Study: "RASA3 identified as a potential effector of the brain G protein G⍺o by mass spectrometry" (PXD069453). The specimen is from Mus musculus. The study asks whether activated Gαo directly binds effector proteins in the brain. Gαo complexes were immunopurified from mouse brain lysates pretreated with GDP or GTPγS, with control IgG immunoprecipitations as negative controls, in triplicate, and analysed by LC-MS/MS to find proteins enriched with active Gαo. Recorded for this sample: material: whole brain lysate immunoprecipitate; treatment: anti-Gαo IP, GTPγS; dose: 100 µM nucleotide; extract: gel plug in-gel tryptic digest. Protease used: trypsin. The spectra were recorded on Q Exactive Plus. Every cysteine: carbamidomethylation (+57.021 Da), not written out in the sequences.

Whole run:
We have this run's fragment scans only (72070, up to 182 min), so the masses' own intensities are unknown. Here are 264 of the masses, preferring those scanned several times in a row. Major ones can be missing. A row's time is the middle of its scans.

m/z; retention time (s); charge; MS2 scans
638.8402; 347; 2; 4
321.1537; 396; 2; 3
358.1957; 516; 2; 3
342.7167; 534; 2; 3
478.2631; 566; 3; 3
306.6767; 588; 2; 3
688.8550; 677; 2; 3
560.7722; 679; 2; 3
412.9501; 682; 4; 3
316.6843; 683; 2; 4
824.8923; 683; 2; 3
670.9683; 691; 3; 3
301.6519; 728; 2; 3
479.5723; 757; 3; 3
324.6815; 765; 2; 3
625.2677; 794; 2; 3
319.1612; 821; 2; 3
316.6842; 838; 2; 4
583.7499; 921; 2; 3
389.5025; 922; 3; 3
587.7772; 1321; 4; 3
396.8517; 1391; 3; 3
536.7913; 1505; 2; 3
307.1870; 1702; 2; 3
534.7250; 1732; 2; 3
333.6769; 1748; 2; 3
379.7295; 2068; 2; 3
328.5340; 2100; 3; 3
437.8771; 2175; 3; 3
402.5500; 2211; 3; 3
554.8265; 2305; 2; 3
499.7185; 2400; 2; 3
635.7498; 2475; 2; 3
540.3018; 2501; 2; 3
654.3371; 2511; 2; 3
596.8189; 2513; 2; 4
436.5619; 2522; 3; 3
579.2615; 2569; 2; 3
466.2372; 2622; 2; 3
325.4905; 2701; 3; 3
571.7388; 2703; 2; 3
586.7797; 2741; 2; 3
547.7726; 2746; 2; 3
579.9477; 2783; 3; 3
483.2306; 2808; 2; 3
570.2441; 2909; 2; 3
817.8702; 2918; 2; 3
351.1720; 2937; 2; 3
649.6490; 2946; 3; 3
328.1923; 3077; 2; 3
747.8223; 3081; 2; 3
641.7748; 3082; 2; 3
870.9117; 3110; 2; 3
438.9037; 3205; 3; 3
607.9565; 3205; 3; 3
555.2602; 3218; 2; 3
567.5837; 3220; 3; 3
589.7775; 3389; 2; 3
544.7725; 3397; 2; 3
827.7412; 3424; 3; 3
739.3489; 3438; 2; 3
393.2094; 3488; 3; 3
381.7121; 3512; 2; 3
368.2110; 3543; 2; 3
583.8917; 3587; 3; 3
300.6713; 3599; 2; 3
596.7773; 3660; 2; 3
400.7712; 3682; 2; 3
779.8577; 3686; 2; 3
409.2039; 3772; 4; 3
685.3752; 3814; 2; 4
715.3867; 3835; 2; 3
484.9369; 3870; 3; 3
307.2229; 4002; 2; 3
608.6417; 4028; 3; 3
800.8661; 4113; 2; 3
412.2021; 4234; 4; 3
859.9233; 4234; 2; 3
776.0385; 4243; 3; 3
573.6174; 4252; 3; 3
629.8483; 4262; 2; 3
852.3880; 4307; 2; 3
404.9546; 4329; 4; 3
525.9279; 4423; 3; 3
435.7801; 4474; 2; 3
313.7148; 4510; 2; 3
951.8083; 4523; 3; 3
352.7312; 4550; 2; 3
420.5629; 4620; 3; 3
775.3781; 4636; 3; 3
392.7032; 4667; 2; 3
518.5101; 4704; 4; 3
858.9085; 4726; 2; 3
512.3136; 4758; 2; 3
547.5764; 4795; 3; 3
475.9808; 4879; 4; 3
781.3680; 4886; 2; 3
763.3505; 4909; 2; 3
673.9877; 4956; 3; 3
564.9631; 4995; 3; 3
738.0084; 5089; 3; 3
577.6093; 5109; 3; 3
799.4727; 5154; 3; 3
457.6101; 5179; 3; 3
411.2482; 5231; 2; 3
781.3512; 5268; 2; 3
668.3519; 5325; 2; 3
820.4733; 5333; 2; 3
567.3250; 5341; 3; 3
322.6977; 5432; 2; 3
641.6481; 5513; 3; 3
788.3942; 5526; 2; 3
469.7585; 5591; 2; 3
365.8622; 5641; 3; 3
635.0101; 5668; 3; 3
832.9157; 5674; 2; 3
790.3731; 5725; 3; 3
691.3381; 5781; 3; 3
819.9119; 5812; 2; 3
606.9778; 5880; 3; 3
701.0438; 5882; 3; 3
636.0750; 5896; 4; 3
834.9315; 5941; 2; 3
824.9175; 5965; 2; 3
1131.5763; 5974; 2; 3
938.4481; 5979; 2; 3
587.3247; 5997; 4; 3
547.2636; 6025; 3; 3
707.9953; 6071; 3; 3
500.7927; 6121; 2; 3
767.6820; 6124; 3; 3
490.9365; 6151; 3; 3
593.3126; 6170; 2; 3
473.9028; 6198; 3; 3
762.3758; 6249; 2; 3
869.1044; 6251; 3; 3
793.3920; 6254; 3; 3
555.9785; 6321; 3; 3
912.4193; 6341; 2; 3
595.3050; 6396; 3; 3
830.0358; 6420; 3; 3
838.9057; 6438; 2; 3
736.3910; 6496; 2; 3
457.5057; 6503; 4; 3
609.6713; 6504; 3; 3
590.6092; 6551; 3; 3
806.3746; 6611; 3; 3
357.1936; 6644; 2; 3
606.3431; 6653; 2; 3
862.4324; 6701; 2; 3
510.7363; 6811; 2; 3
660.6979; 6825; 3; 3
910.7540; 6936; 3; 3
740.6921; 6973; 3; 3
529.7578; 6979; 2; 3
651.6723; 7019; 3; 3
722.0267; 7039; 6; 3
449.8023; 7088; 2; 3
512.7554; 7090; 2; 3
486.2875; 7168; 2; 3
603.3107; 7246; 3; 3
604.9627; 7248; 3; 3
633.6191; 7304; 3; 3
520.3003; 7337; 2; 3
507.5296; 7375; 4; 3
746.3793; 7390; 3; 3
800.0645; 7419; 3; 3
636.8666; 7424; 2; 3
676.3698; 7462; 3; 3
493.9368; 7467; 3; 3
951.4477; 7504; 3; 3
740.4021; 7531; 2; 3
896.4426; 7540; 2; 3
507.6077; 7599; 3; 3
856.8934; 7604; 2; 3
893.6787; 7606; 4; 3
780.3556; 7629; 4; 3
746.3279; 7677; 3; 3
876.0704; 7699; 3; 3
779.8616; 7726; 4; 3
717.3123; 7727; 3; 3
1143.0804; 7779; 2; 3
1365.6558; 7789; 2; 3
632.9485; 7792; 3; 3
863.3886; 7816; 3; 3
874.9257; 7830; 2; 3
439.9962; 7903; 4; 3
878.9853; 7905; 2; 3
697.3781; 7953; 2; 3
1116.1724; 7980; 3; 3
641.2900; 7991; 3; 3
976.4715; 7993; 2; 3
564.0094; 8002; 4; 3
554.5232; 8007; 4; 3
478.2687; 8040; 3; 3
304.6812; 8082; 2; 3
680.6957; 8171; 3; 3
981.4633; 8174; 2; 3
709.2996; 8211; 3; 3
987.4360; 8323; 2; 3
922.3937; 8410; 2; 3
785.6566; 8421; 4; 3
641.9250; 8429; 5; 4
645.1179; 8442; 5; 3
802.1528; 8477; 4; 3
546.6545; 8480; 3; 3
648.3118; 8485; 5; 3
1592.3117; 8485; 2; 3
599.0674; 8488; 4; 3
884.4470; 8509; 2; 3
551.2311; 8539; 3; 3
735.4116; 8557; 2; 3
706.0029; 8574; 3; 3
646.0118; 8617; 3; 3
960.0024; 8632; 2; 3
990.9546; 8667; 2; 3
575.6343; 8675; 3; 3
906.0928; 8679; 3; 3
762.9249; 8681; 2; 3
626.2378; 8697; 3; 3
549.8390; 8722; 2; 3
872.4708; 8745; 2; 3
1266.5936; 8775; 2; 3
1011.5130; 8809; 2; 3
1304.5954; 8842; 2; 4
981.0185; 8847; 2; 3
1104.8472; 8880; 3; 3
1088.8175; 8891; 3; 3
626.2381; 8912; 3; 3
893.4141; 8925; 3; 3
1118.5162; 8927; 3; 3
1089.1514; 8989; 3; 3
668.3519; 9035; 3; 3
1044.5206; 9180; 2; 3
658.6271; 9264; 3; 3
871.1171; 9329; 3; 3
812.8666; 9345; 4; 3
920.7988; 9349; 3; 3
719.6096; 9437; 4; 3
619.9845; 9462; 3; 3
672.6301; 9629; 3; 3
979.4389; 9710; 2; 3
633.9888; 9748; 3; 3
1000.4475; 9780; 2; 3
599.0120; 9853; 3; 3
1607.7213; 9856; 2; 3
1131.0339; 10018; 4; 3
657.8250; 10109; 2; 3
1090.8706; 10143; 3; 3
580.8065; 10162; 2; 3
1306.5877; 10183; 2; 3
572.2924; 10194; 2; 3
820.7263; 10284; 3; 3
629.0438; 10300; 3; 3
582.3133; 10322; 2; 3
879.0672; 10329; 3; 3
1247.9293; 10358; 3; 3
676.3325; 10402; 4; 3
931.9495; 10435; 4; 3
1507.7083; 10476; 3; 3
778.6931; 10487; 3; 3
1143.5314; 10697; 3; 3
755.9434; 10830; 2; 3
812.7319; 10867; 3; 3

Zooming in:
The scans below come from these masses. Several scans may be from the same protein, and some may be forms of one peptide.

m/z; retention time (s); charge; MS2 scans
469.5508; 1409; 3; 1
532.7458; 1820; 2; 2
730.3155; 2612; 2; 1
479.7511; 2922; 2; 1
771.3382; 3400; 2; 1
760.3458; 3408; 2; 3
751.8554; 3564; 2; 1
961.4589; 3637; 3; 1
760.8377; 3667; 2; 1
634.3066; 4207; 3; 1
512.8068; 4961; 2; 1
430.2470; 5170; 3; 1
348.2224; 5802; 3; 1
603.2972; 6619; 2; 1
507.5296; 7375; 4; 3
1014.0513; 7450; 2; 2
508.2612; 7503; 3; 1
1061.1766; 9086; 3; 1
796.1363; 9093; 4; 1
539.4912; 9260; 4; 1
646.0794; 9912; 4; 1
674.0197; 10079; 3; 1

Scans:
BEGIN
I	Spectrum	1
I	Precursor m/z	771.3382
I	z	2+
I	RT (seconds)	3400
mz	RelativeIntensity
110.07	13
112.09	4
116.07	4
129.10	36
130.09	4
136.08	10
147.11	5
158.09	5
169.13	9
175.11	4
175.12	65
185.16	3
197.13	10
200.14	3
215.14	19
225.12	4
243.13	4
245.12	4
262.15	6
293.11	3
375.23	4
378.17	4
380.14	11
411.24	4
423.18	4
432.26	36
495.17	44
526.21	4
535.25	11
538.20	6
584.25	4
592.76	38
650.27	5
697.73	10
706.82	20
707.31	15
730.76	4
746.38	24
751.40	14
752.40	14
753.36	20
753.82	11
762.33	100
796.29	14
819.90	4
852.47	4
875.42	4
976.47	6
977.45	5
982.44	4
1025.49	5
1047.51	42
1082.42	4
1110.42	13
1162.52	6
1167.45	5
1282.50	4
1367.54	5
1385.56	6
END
Matched peaks: 175.12 = y1 +R | 262.15 = y2 +S | 375.23 = y3 +L | 432.26 = y4 +G | 746.38 = y7 +ANE | 875.42 = y8 +E | 976.47 = y9 +T | 1047.51 = y10 +A | 1162.52 = y11 +D | 650.27 = y12^2+ +D(na) | 706.82 = y13^2+ +L | 243.13 = b2 +EL | 380.14 = b3 +D(na) | 495.17 = b4 +D | 796.29 = b7 +ATE | 1110.42 = b10 +ANE | 1167.45 = b11 +G | 1367.54 = b13 +LS | 158.09 = y1-NH3 | 245.12 = y2-NH3 | 1282.50 = y12-NH3 | 225.12 = b2-H2O | 215.14 = a2 | 1082.42 = a10 | 762.33 = parent-H2O^2+ | 112.09 = immonium R-NH3
Top candidate: ELDDATEANEGLSR with a sodium ion in place of a proton (+21.982 Da); the site is not settled, 0.90

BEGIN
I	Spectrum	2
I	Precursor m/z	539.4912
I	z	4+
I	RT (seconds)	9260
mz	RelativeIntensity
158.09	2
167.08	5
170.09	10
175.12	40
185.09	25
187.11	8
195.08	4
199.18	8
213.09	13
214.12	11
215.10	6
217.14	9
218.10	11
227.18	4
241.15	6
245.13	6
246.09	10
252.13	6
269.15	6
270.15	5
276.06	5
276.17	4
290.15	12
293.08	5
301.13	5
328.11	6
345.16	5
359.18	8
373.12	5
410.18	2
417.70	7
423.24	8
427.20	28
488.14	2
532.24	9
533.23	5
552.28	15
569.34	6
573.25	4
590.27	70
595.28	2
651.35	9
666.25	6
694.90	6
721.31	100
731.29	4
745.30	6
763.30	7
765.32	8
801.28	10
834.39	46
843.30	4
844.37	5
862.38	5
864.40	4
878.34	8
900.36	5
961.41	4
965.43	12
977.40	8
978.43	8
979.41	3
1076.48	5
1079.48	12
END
Matched peaks: 175.12 = y1 +R | 290.15 = y2 +D | 427.20 = y3 +H | 590.27 = y4 +Y | 721.31 = y5 +M | 834.39 = y6 +L | 417.70 = y6^2+ | 965.43 = y7 +M | 1079.48 = y8 +N | 213.09 = b2 +DP | 328.11 = b3 +D | 488.14 = b4 +C | 878.34 = b7 +FKD | 977.40 = b8 +V | 1076.48 = b9 +V | 158.09 = y1-NH3 | 410.18 = y3-NH3 | 573.25 = y4-NH3 | 195.08 = b2-H2O | 745.30 = b6-H2O | 185.09 = a2 | 187.11 = int. DV-CO | 215.10 = int. DV | 217.14 = int. ML-CO | 218.10 = int. NM-CO | 245.13 = int. ML | 246.09 = int. NM | 276.06 = int. DC | 276.17 = int. FK | 301.13 = int. YH | 345.16 = int. VNM | 359.18 = int. NML | 373.12 = int. PDC
Top candidate: DPDCFKDVVNMLMYHDR, 0.99

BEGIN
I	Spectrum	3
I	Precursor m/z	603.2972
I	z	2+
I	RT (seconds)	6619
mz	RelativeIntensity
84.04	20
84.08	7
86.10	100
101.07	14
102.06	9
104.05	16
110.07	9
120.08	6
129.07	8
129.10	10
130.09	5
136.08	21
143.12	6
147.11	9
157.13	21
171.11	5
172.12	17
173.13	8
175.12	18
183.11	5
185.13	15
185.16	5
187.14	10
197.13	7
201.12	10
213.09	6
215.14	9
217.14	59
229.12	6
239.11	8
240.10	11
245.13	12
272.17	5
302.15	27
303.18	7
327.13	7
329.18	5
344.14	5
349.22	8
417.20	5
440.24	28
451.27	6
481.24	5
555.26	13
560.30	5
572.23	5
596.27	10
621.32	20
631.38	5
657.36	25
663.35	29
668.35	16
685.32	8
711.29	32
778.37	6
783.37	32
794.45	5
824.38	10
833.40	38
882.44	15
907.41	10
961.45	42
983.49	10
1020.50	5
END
Matched peaks: -
Top candidate: no reliable match

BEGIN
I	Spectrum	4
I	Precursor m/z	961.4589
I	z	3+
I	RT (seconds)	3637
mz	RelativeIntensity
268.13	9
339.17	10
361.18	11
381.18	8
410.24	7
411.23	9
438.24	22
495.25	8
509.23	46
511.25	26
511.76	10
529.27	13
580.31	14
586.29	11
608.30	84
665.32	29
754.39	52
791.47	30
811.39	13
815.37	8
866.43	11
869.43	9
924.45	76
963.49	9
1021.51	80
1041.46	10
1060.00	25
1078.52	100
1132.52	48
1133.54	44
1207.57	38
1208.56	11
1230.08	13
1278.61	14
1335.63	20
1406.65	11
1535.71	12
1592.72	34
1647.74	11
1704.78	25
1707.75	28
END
Matched peaks: -
Top candidate: no reliable match

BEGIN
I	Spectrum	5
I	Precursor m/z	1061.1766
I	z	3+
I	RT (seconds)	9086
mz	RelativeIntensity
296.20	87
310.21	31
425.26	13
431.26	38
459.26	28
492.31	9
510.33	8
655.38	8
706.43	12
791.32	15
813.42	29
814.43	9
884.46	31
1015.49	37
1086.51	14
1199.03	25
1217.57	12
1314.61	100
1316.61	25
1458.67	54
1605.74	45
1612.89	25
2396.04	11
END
Matched peaks: 425.26 = y3 +HIR | 813.42 = y7 | 884.46 = y8 +A | 1015.49 = y9 +M | 1217.57 = y11 +SD | 1314.61 = y12 +P | 1458.67 = y14 +GS | 1605.74 = y15 +F | 2396.04 = y22 | 310.21 = b3-H2O | 296.20 = int. PVV | 459.26 = int. PVVY
Top candidate: LTIPVVYPDGTEQYFGSPSDMASTAEHIR, 0.90

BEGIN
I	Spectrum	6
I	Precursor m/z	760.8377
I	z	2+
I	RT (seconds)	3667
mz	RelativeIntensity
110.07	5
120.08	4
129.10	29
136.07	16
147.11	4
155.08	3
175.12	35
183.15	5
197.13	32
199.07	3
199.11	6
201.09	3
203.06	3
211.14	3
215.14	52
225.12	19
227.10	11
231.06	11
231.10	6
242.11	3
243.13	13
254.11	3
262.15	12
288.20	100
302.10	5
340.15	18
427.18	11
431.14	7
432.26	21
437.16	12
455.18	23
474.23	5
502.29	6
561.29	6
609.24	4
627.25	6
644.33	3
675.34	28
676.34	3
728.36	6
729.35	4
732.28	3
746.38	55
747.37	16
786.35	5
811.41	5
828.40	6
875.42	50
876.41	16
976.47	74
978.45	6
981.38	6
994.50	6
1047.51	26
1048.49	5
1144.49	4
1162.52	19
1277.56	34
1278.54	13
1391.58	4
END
Matched peaks: 175.12 = y1 +R | 262.15 = y2 +S | 432.26 = y4 +GL | 561.29 = y5 +E | 675.34 = y6 +N | 746.38 = y7 +A | 875.42 = y8 +E | 976.47 = y9 +T | 1047.51 = y10 +A | 1162.52 = y11 +D | 1277.56 = y12 +D | 243.13 = b2 +EL | 728.36 = y7-H2O | 729.35 = y7-NH3 | 225.12 = b2-H2O | 340.15 = b3-H2O | 455.18 = b4-H2O | 627.25 = b6-H2O | 215.14 = a2 | 201.09 = int. EA | 203.06 = int. DD-CO | 231.06 = int. DD | 231.10 = int. TE | 302.10 = int. DDA
Top candidate: ELDDATEANEGLSR via the M+1 peak, 0.90

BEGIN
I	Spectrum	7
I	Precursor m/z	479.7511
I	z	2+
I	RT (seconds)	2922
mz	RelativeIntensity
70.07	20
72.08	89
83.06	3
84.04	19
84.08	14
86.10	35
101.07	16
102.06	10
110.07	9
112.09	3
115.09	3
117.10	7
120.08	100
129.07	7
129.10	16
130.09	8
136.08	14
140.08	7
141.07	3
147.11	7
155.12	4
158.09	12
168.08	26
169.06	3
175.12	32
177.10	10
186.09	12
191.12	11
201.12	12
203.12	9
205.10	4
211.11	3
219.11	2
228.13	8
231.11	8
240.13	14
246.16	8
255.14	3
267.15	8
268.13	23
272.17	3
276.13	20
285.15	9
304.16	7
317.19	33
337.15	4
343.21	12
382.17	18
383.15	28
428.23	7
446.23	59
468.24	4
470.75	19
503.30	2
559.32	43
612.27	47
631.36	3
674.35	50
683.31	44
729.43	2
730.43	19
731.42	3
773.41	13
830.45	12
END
Matched peaks: 175.12 = y1 +R | 246.16 = y2 +A | 317.19 = y3 +A | 446.23 = y4 +E | 559.32 = y5 +I | 674.35 = y6 +D | 773.41 = y7 +V | 186.09 = b2 +QG | 285.15 = b3 +V | 428.23 = y4-H2O | 168.08 = b2-H2O | 169.06 = b2-NH3 | 267.15 = b3-H2O | 268.13 = b3-NH3 | 382.17 = b4-H2O | 383.15 = b4-NH3 | 101.07 = a1 | 158.09 = a2 | 470.75 = parent-H2O^2+ | 72.08 = immonium V | 84.04 = immonium E-H2O | 86.10 = immonium L/I | 102.06 = immonium E | 112.09 = immonium R-NH3
Top candidate: QGVDIEAAR, 0.99

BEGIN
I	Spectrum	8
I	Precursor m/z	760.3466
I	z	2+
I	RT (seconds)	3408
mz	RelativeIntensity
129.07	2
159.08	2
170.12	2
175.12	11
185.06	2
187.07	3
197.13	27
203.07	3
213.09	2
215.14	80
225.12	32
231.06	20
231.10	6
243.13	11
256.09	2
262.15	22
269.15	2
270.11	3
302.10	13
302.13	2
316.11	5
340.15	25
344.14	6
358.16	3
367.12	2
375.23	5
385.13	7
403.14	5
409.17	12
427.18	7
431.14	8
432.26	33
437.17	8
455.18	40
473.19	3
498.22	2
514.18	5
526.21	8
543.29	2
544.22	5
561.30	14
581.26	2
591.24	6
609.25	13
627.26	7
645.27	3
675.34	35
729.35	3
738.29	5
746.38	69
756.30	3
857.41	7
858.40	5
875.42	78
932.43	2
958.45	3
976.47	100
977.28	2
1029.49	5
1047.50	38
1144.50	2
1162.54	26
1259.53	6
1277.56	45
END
Relative to scan 1, this peptide measures about 21.98 Da lighter. The peaks in common include that scan's y2, y3, y4, y7, y8, y9, y10 and y11. Moved by the same mass: that scan's b3 to 358.16, b4 to 473.19.
Matched peaks: 175.12 = y1 +R | 262.15 = y2 +S | 375.23 = y3 +L | 432.26 = y4 +G | 561.30 = y5 +E | 675.34 = y6 +N | 746.38 = y7 +A | 875.42 = y8 +E | 976.47 = y9 +T | 1047.50 = y10 +A | 1162.54 = y11 +D | 1277.56 = y12 +D | 243.13 = b2 +EL | 358.16 = b3 +D | 473.19 = b4 +D | 544.22 = b5 +A | 645.27 = b6 +T | 543.29 = y5-H2O | 729.35 = y7-NH3 | 857.41 = y8-H2O | 858.40 = y8-NH3 | 958.45 = y9-H2O | 1029.49 = y10-H2O | 225.12 = b2-H2O | 340.15 = b3-H2O | 455.18 = b4-H2O | 526.21 = b5-H2O | 627.26 = b6-H2O | 756.30 = b7-H2O | 215.14 = a2 | 159.08 = int. DA-CO | 187.07 = int. DA | 203.07 = int. DD-CO | 213.09 = int. TE-H2O | 231.06 = int. DD | 231.10 = int. TE | 302.10 = int. DDA | 344.14 = int. LDD | 403.14 = int. DDAT
Top candidate: ELDDATEANEGLSR, 0.99

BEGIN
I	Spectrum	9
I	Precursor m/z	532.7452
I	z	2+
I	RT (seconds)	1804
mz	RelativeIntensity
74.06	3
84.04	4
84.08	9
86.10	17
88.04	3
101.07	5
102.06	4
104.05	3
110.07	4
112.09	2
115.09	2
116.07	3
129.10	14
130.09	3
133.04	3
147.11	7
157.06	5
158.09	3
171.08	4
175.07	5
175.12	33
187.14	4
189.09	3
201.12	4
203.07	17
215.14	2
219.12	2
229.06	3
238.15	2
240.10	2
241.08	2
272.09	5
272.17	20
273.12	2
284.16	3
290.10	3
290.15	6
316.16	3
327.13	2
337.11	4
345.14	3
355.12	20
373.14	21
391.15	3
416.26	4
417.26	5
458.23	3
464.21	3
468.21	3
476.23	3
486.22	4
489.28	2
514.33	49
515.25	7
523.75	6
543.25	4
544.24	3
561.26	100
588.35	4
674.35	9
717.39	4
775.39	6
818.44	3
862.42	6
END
Matched peaks: 175.12 = y1 +R | 290.15 = y2 +D | 464.21 = y4 +SS | 561.26 = y5 +P | 674.35 = y6 +I | 775.39 = y7 +T | 862.42 = y8 +S | 203.07 = b2 +SD | 290.10 = b3 +S | 391.15 = b4 +T | 158.09 = y1-NH3 | 273.12 = y2-NH3 | 543.25 = y5-H2O | 544.24 = y5-NH3 | 272.09 = b3-H2O | 373.14 = b4-H2O | 486.22 = b5-H2O | 175.07 = a2 | 171.08 = int. ST-H2O | 187.14 = int. TI-CO | 189.09 = int. ST | 215.14 = int. TI | 74.06 = immonium T | 86.10 = immonium L/I | 88.04 = immonium D | 112.09 = immonium R-NH3
Top candidate: SDSTIPSSDR, 0.99

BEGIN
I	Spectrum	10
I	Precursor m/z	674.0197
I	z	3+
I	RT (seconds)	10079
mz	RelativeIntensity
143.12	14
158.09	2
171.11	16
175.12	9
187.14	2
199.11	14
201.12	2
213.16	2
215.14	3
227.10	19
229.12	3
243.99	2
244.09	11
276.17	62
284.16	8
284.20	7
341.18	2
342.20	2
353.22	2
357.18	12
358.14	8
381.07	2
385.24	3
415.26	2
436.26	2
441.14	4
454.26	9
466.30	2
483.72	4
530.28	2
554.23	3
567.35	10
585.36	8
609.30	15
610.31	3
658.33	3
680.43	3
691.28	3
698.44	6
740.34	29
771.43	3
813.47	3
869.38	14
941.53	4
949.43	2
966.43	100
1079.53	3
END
Matched peaks: 175.12 = y1 +R | 276.17 = y2 +T | 609.30 = y5 +FAD | 740.34 = y6 +M | 869.38 = y7 +E | 966.43 = y8 +P | 483.72 = y8^2+ | 171.11 = b2 +AV | 284.20 = b3 +I | 385.24 = b4 +T | 585.36 = b6 +SL | 698.44 = b7 +L | 813.47 = b8 +D | 941.53 = b9 +Q | 158.09 = y1-NH3 | 454.26 = b5-H2O | 567.35 = b6-H2O | 680.43 = b7-H2O | 143.12 = a2 | 187.14 = int. IT-CO | 199.11 = int. PE-CO | 201.12 = int. SL | 213.16 = int. VI | 215.14 = int. IT | 227.10 = int. PE | 229.12 = int. LD | 244.09 = int. DQ | 342.20 = int. LLD | 357.18 = int. LDQ | 358.14 = int. PEM | 415.26 = int. ITSL
Top candidate: AVITSLLDQIPEMFADTR, 0.99

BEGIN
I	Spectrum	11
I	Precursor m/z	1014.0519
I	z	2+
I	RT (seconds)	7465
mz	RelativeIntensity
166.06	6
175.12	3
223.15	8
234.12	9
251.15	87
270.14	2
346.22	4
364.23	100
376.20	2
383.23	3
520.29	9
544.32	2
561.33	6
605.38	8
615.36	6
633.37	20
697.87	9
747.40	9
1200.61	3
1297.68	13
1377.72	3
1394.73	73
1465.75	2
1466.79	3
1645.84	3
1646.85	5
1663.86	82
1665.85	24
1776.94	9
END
Matched peaks: 175.12 = y1 +R | 561.33 = y5 | 747.40 = y7 +GE | 1200.61 = y11 | 1297.68 = y12 +P | 1394.73 = y13 +P | 697.87 = y13^2+ | 1465.75 = y14 +A | 1663.86 = y16 +PT | 1776.94 = y17 +L | 251.15 = b2 +LH | 364.23 = b3 +L | 633.37 = b6 +PTA | 1377.72 = y13-NH3 | 1645.84 = y16-H2O | 1646.85 = y16-NH3 | 346.22 = b3-H2O | 544.32 = b5-H2O | 615.36 = b6-H2O | 223.15 = a2 | 605.38 = a6 | 270.14 = int. PTA | 383.23 = int. LPTA
Top candidate: LHLPTAPPPLNEGESLVSR, 0.99

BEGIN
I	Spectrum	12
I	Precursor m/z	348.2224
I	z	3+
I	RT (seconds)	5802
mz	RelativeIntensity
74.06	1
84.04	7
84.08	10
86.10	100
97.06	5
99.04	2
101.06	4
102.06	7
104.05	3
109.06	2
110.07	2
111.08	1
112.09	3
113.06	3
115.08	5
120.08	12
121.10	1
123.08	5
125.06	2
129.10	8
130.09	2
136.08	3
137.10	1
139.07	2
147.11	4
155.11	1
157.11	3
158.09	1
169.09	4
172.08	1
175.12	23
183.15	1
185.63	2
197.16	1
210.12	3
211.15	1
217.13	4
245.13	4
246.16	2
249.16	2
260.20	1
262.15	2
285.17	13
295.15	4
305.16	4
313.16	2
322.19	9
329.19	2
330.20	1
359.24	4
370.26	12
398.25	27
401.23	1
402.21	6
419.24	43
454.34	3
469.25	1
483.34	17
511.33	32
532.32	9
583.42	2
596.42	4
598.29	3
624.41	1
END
Matched peaks: 175.12 = y1 +R | 322.19 = y2 +F | 419.24 = y3 +P | 210.12 = y3^2+ | 532.32 = y4 +L | 285.17 = b2 +RQ | 398.25 = b3 +I | 511.33 = b4 +L | 624.41 = b5 +L | 157.11 = y1-H2O | 158.09 = y1-NH3 | 305.16 = y2-NH3 | 401.23 = y3-H2O | 402.21 = y3-NH3 | 370.26 = a3 | 483.34 = a4 | 596.42 = a5 | 183.15 = int. LP-CO | 211.15 = int. LP | 217.13 = int. PF-CO | 245.13 = int. PF | 84.04 = immonium Q-NH3 | 86.10 = immonium L/I | 112.09 = immonium R-NH3 | 120.08 = immonium F
Top candidate: RQILLPFR, 0.99

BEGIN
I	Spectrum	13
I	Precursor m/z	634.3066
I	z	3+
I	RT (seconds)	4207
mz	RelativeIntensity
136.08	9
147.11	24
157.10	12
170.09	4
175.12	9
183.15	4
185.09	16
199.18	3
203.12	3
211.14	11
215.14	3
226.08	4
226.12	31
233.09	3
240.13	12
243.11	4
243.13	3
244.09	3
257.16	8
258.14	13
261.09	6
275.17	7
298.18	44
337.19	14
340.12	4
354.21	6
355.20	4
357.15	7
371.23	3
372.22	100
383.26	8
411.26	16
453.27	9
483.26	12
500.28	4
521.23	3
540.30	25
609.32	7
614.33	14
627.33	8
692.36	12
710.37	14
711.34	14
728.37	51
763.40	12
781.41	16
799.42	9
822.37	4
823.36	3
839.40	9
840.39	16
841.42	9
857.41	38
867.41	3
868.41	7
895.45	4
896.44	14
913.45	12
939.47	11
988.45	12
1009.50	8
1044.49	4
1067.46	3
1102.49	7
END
Matched peaks: 147.11 = y1 +K | 275.17 = y2 +Q | 372.22 = y3 +P | 500.28 = y4 +Q | 614.33 = y5 +N | 728.37 = y6 +N | 857.41 = y7 +E | 988.45 = y8 +M | 1102.49 = y9 +N | 185.09 = b2 +SP | 298.18 = b3 +L | 411.26 = b4 +I | 540.30 = b5 +E | 627.33 = b6 +S | 799.42 = b8 +TA | 257.16 = y2-H2O | 258.14 = y2-NH3 | 354.21 = y3-H2O | 355.20 = y3-NH3 | 483.26 = y4-NH3 | 711.34 = y6-NH3 | 839.40 = y7-H2O | 840.39 = y7-NH3 | 609.32 = b6-H2O | 710.37 = b7-H2O | 781.41 = b8-H2O | 895.45 = b9-H2O | 896.44 = b9-NH3 | 157.10 = a2 | 383.26 = a4 | 183.15 = int. PL-CO | 211.14 = int. PL | 215.14 = int. IE-CO | 226.08 = int. EN-H2O | 226.12 = int. QP | 233.09 = int. ME-CO | 243.11 = int. NQ | 243.13 = int. IE | 244.09 = int. EN | 261.09 = int. ME | 357.15 = int. NNQ | 453.27 = int. PLIE
Top candidate: SPLIESTANMENNQPQK, 0.99

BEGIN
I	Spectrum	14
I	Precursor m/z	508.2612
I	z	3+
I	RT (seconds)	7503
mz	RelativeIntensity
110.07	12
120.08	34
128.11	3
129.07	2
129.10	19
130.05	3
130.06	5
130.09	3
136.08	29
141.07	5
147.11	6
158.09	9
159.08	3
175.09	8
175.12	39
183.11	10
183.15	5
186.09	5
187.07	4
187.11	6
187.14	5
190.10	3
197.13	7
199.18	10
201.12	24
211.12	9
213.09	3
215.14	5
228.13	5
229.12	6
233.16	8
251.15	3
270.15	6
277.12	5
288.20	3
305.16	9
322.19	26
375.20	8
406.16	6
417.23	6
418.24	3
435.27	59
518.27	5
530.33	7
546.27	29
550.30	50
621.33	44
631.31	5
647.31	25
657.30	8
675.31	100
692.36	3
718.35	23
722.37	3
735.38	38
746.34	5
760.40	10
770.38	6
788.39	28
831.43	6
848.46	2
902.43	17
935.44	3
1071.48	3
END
Matched peaks: -
Top candidate: unassigned

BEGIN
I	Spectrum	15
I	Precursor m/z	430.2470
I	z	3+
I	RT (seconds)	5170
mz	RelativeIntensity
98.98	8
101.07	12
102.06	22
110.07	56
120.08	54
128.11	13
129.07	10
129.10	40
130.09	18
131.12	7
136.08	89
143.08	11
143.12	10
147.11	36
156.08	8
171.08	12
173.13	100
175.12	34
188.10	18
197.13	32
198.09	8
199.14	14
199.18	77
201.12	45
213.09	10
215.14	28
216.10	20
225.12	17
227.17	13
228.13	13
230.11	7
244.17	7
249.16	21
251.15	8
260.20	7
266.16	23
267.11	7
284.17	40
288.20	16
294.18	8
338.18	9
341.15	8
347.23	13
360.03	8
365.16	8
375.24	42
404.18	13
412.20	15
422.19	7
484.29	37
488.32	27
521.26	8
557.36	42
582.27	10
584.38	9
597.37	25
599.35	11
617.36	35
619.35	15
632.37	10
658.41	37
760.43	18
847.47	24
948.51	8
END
Matched peaks: 147.11 = y1 +K | 284.17 = y2 +H | 484.29 = y4 +SI | 597.37 = y5 +L | 760.43 = y6 +Y | 847.47 = y7 +S | 948.51 = y8 +T | 227.17 = b2 +LI | 129.10 = y1-H2O | 130.09 = y1-NH3 | 266.16 = y2-H2O | 199.18 = a2 | 338.18 = int. SIH | 110.07 = immonium H | 136.08 = immonium Y
Top candidate: LINTSYLSIHK, 0.99

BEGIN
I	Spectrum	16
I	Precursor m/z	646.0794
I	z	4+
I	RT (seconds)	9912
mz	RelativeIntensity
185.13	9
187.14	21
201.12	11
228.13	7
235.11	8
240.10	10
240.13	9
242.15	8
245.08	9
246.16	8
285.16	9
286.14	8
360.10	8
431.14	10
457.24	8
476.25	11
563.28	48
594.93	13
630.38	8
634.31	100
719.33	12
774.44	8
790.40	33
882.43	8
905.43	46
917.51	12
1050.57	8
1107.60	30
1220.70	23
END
Matched peaks: 774.44 = y6 | 1050.57 = y8 +YL | 1107.60 = y9 +G | 1220.70 = y10 +L | 285.16 = b3 +VGQ | 457.24 = b5 +TA | 719.33 = b7 +FD
Top candidate: VGQTAFDVADEDILGYLEELQKK, 0.90

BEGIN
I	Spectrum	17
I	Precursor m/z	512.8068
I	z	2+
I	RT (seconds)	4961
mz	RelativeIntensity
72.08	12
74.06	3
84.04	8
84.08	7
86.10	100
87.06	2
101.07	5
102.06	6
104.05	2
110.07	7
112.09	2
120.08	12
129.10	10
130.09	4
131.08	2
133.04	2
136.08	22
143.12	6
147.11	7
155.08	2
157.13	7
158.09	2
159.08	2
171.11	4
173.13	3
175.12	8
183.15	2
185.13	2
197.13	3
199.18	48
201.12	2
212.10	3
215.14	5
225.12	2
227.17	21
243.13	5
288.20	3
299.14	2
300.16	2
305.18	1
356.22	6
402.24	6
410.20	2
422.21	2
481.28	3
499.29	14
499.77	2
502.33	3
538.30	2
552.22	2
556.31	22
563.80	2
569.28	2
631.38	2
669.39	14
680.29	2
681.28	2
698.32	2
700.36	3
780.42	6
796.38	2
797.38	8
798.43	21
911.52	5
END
Matched peaks: 147.11 = y1 +K | 305.18 = y3 +GT | 402.24 = y4 +P | 499.29 = y5 +P | 556.31 = y6 +G | 669.39 = y7 +L | 798.43 = y8 +Q(deam) | 911.52 = y9 +L | 227.17 = b2 +IL | 356.22 = b3 +Q(deam) | 129.10 = y1-H2O | 130.09 = y1-NH3 | 481.28 = y5-H2O | 538.30 = y6-H2O | 780.42 = y8-H2O | 199.18 = a2 | 131.08 = int. GT-CO | 143.12 = int. LG-CO | 155.08 = int. GP | 159.08 = int. GT | 171.11 = int. LG | 215.14 = int. LQ(deam)-CO | 243.13 = int. LQ(deam) | 300.16 = int. Q(deam)LG | 74.06 = immonium T | 84.08 = immonium K-NH3 | 86.10 = immonium L/I
Top candidate: ILQ(deam)LGPPGTK, 0.99

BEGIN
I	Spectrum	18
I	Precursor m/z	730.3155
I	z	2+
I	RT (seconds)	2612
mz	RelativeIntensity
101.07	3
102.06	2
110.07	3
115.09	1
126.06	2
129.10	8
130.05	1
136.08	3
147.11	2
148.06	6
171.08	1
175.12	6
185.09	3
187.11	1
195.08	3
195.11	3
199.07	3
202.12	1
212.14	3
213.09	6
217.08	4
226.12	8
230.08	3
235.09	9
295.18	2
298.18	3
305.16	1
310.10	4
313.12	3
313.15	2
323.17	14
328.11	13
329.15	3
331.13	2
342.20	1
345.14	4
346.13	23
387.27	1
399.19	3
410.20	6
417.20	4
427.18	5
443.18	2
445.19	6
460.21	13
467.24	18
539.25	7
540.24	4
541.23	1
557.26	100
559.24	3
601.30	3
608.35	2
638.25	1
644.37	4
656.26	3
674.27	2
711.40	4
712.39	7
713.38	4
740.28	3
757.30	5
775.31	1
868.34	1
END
Matched peaks: 148.06 = y1 +E | 235.09 = y2 +S | 460.21 = y4 +PQ | 557.26 = y5 +P | 346.13 = b3 +(ac)-TSD | 445.19 = b4 +V | 674.27 = b6 +ND | 775.31 = b7 +T | 130.05 = y1-H2O | 217.08 = y2-H2O | 345.14 = y3-H2O | 443.18 = y4-NH3 | 539.25 = y5-H2O | 213.09 = b2-H2O | 328.11 = b3-H2O | 427.18 = b4-H2O | 541.23 = b5-H2O | 656.26 = b6-H2O | 757.30 = b7-H2O | 417.20 = a4 | 195.11 = int. PP | 226.12 = int. QP | 230.08 = int. ND | 313.12 = int. NDT-H2O | 313.15 = int. PQS | 323.17 = int. QPP | 329.15 = int. DVN | 331.13 = int. NDT | 410.20 = int. PPQS | 101.07 = immonium Q | 102.06 = immonium E
Top candidate: (ac)-TSDVNDTQPPQSE, 0.85; alternatively anything else, 0.15

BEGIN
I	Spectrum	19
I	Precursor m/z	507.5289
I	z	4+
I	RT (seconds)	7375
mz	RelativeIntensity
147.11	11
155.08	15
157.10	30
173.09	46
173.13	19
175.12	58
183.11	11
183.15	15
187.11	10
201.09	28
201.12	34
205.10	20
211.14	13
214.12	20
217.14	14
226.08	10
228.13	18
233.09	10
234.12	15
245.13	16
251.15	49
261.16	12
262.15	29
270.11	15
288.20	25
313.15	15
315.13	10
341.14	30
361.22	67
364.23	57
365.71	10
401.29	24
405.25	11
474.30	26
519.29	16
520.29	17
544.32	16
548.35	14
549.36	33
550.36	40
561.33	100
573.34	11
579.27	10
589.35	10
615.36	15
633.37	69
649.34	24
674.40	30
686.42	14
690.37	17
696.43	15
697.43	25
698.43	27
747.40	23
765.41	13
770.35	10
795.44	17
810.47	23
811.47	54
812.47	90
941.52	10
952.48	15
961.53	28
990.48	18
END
The same neutral mass as scan 11, at another charge. Recurring here: scan 11's b2, b3, b6, y1 and y7.
Matched peaks: 175.12 = y1 +R | 262.15 = y2 +S | 361.22 = y3 +V | 474.30 = y4 +L | 690.37 = y6 +ES | 747.40 = y7 +G | 990.48 = y9 +NE | 649.34 = y12^2+ +PPL | 251.15 = b2 +LH | 364.23 = b3 +L | 633.37 = b6 +PTA | 365.71 = b7^2+ +P | 544.32 = b5-H2O | 615.36 = b6-H2O | 405.25 = int. PPPL | 519.29 = int. PPPLN
Top candidate: LHLPTAPPPLNEGESLVSR, 0.99

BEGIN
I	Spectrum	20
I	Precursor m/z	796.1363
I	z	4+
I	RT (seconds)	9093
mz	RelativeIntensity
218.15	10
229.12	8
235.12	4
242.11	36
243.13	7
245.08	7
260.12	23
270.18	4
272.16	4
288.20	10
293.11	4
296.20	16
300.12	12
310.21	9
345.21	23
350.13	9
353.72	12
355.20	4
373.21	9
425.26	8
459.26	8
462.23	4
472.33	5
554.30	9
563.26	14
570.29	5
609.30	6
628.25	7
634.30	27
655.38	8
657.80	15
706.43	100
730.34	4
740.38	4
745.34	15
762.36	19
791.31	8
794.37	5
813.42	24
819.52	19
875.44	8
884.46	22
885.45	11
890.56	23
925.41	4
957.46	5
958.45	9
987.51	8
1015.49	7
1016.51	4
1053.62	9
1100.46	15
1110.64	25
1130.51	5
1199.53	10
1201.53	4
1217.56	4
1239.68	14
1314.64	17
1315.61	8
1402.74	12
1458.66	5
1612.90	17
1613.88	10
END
The same neutral mass as scan 5, in a different charge state and at about the same time. Shared peaks include scan 5's y3, y7, y8, y9, y11, y12 and y14.
Matched peaks: 288.20 = y2 +IR | 425.26 = y3 +H | 554.30 = y4 +E | 813.42 = y7 +STA | 884.46 = y8 +A | 1015.49 = y9 +M | 1130.51 = y10 +D | 1217.56 = y11 +S | 1314.64 = y12 +P | 657.80 = y12^2+ | 1458.66 = y14 +GS | 1199.53 = y11-H2O | 794.37 = y15-H2O^2+ | 310.21 = b3-H2O
Top candidate: LTIPVVYPDGTEQYFGSPSDMASTAEHIR, 0.90
Probably mixed in: TTGIVMDSGDGVTHTVPIYEGYALPHAILR (4+), giving 260.12 = b3 | 373.21 = b4 | 706.43 = y6 | 819.52 = y7 | 890.56 = y8 | 1053.62 = y9 | 1110.64 = y10 | 1239.68 = y11 | 1402.74 = y12

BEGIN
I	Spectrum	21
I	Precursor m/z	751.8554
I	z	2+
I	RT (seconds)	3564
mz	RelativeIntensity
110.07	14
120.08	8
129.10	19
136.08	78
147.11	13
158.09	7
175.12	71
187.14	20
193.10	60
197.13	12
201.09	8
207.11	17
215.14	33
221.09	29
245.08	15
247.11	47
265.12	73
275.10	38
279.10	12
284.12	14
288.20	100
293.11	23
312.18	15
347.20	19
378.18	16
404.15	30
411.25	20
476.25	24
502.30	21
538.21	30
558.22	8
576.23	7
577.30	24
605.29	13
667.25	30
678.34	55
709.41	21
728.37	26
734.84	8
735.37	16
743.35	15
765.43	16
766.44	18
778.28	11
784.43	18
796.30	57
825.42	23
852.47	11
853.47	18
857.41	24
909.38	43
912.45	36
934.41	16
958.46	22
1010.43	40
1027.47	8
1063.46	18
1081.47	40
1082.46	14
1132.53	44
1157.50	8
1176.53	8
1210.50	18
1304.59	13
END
Matched peaks: 175.12 = y1 +R | 347.20 = y3 +AT | 476.25 = y4 +E | 605.29 = y5 +E | 934.41 = y8 +EAE | 1063.46 = y9 +E | 1176.53 = y10 +L | 1304.59 = y11 +Q | 1027.47 = b8 | 158.09 = y1-NH3 | 1010.43 = b8-NH3 | 1210.50 = b10-NH3 | 743.35 = parent-NH3^2+
Top candidate: (ac)-RQLEEAEEEATR, 0.85; alternatively anything else, 0.15

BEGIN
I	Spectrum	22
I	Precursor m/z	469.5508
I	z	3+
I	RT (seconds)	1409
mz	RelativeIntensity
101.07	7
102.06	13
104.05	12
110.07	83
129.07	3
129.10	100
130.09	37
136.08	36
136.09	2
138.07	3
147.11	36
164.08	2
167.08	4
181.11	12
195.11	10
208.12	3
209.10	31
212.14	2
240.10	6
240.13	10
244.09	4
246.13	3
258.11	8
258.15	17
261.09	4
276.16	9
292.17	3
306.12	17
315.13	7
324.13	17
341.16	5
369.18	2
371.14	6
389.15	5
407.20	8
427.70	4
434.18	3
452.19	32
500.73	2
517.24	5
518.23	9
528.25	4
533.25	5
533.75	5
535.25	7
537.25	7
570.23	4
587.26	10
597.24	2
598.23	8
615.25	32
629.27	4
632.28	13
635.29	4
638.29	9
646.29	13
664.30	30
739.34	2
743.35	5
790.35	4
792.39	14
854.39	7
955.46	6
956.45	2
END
Matched peaks: 147.11 = y1 +K | 276.16 = y2 +E | 407.20 = y3 +M | 535.25 = y4 +Q | 664.30 = y5 +E | 792.39 = y6 +K | 955.46 = y7 +Y | 635.29 = y10^2+ +ADQ | 209.10 = b2 +HA | 324.13 = b3 +D | 452.19 = b4 +Q | 615.25 = b5 +Y | 743.35 = b6 +K | 500.73 = b8^2+ +EQ | 129.10 = y1-H2O | 130.09 = y1-NH3 | 258.15 = y2-H2O | 517.24 = y4-H2O | 518.23 = y4-NH3 | 646.29 = y5-H2O | 533.25 = y8-H2O^2+ | 533.75 = y8-NH3^2+ | 306.12 = b3-H2O | 434.18 = b4-H2O | 597.24 = b5-H2O | 598.23 = b5-NH3 | 854.39 = b7-H2O | 427.70 = b7-H2O^2+ | 181.11 = a2 | 587.26 = a5 | 240.10 = int. EQ-H2O | 244.09 = int. DQ | 258.11 = int. EQ | 261.09 = int. ME | 292.17 = int. YK | 315.13 = int. ADQ | 371.14 = int. EQM-H2O | 389.15 = int. EQM | 101.07 = immonium Q | 102.06 = immonium E | 104.05 = immonium M | 110.07 = immonium H | 136.08 = immonium Y
Top candidate: HADQYKEQMEK, 0.99

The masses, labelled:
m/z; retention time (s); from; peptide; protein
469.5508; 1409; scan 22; HADQYKEQMEK; Myh10
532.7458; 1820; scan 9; SDSTIPSSDR; Ank2
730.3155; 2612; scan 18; (ac)-TSDVNDTQPPQSE; Myh10
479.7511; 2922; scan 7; QGVDIEAAR; Ppp1r12a
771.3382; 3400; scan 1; ELDDATEANEGLSR + a sodium ion in place of a proton (+21.982 Da) (site open); Myh10
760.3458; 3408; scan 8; ELDDATEANEGLSR; Myh10
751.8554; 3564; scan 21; (ac)-RQLEEAEEEATR; Myh10
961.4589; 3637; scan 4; not assigned; -
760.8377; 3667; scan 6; ELDDATEANEGLSR via the M+1 peak; Myh10
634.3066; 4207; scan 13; SPLIESTANMENNQPQK; Ppp1r12a
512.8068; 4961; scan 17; ILQ(deam)LGPPGTK; Ank2
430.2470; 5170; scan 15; LINTSYLSIHK; Capn5
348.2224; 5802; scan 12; RQILLPFR; Ogdh
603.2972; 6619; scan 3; not assigned; -
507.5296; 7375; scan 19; LHLPTAPPPLNEGESLVSR; Ank2
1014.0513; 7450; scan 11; LHLPTAPPPLNEGESLVSR; Ank2
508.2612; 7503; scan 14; not assigned; -
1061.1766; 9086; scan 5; LTIPVVYPDGTEQYFGSPSDMASTAEHIR; Sestd1
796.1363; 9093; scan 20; LTIPVVYPDGTEQYFGSPSDMASTAEHIR; Sestd1
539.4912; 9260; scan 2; DPDCFKDVVNMLMYHDR; Pygb
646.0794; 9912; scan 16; VGQTAFDVADEDILGYLEELQKK; Ppp1r12a
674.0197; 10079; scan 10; AVITSLLDQIPEMFADTR; Sec24c

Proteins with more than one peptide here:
- Scans 1, 6, 8, 18, 21 and 22: 4 peptides of Myosin-10 (Myh10, Q61879). These scans cover residues 1864-1874, 1884-1895, 1906-1919 and 1964-1976 of its 1976 residues.
- Scans 7, 13 and 16: 3 peptides of Protein phosphatase 1 regulatory subunit 12A (Ppp1r12a, Q9DBR7). These scans cover residues 162-170, 264-286 and 299-315 of its 1029 residues.
- Scans 9, 11, 17 and 19: 3 peptides of Isoform 2 of Ankyrin-2 (Ank2, Q8C8R3-2). These scans cover residues 892-901 and 1039-1067 of its 3926 residues.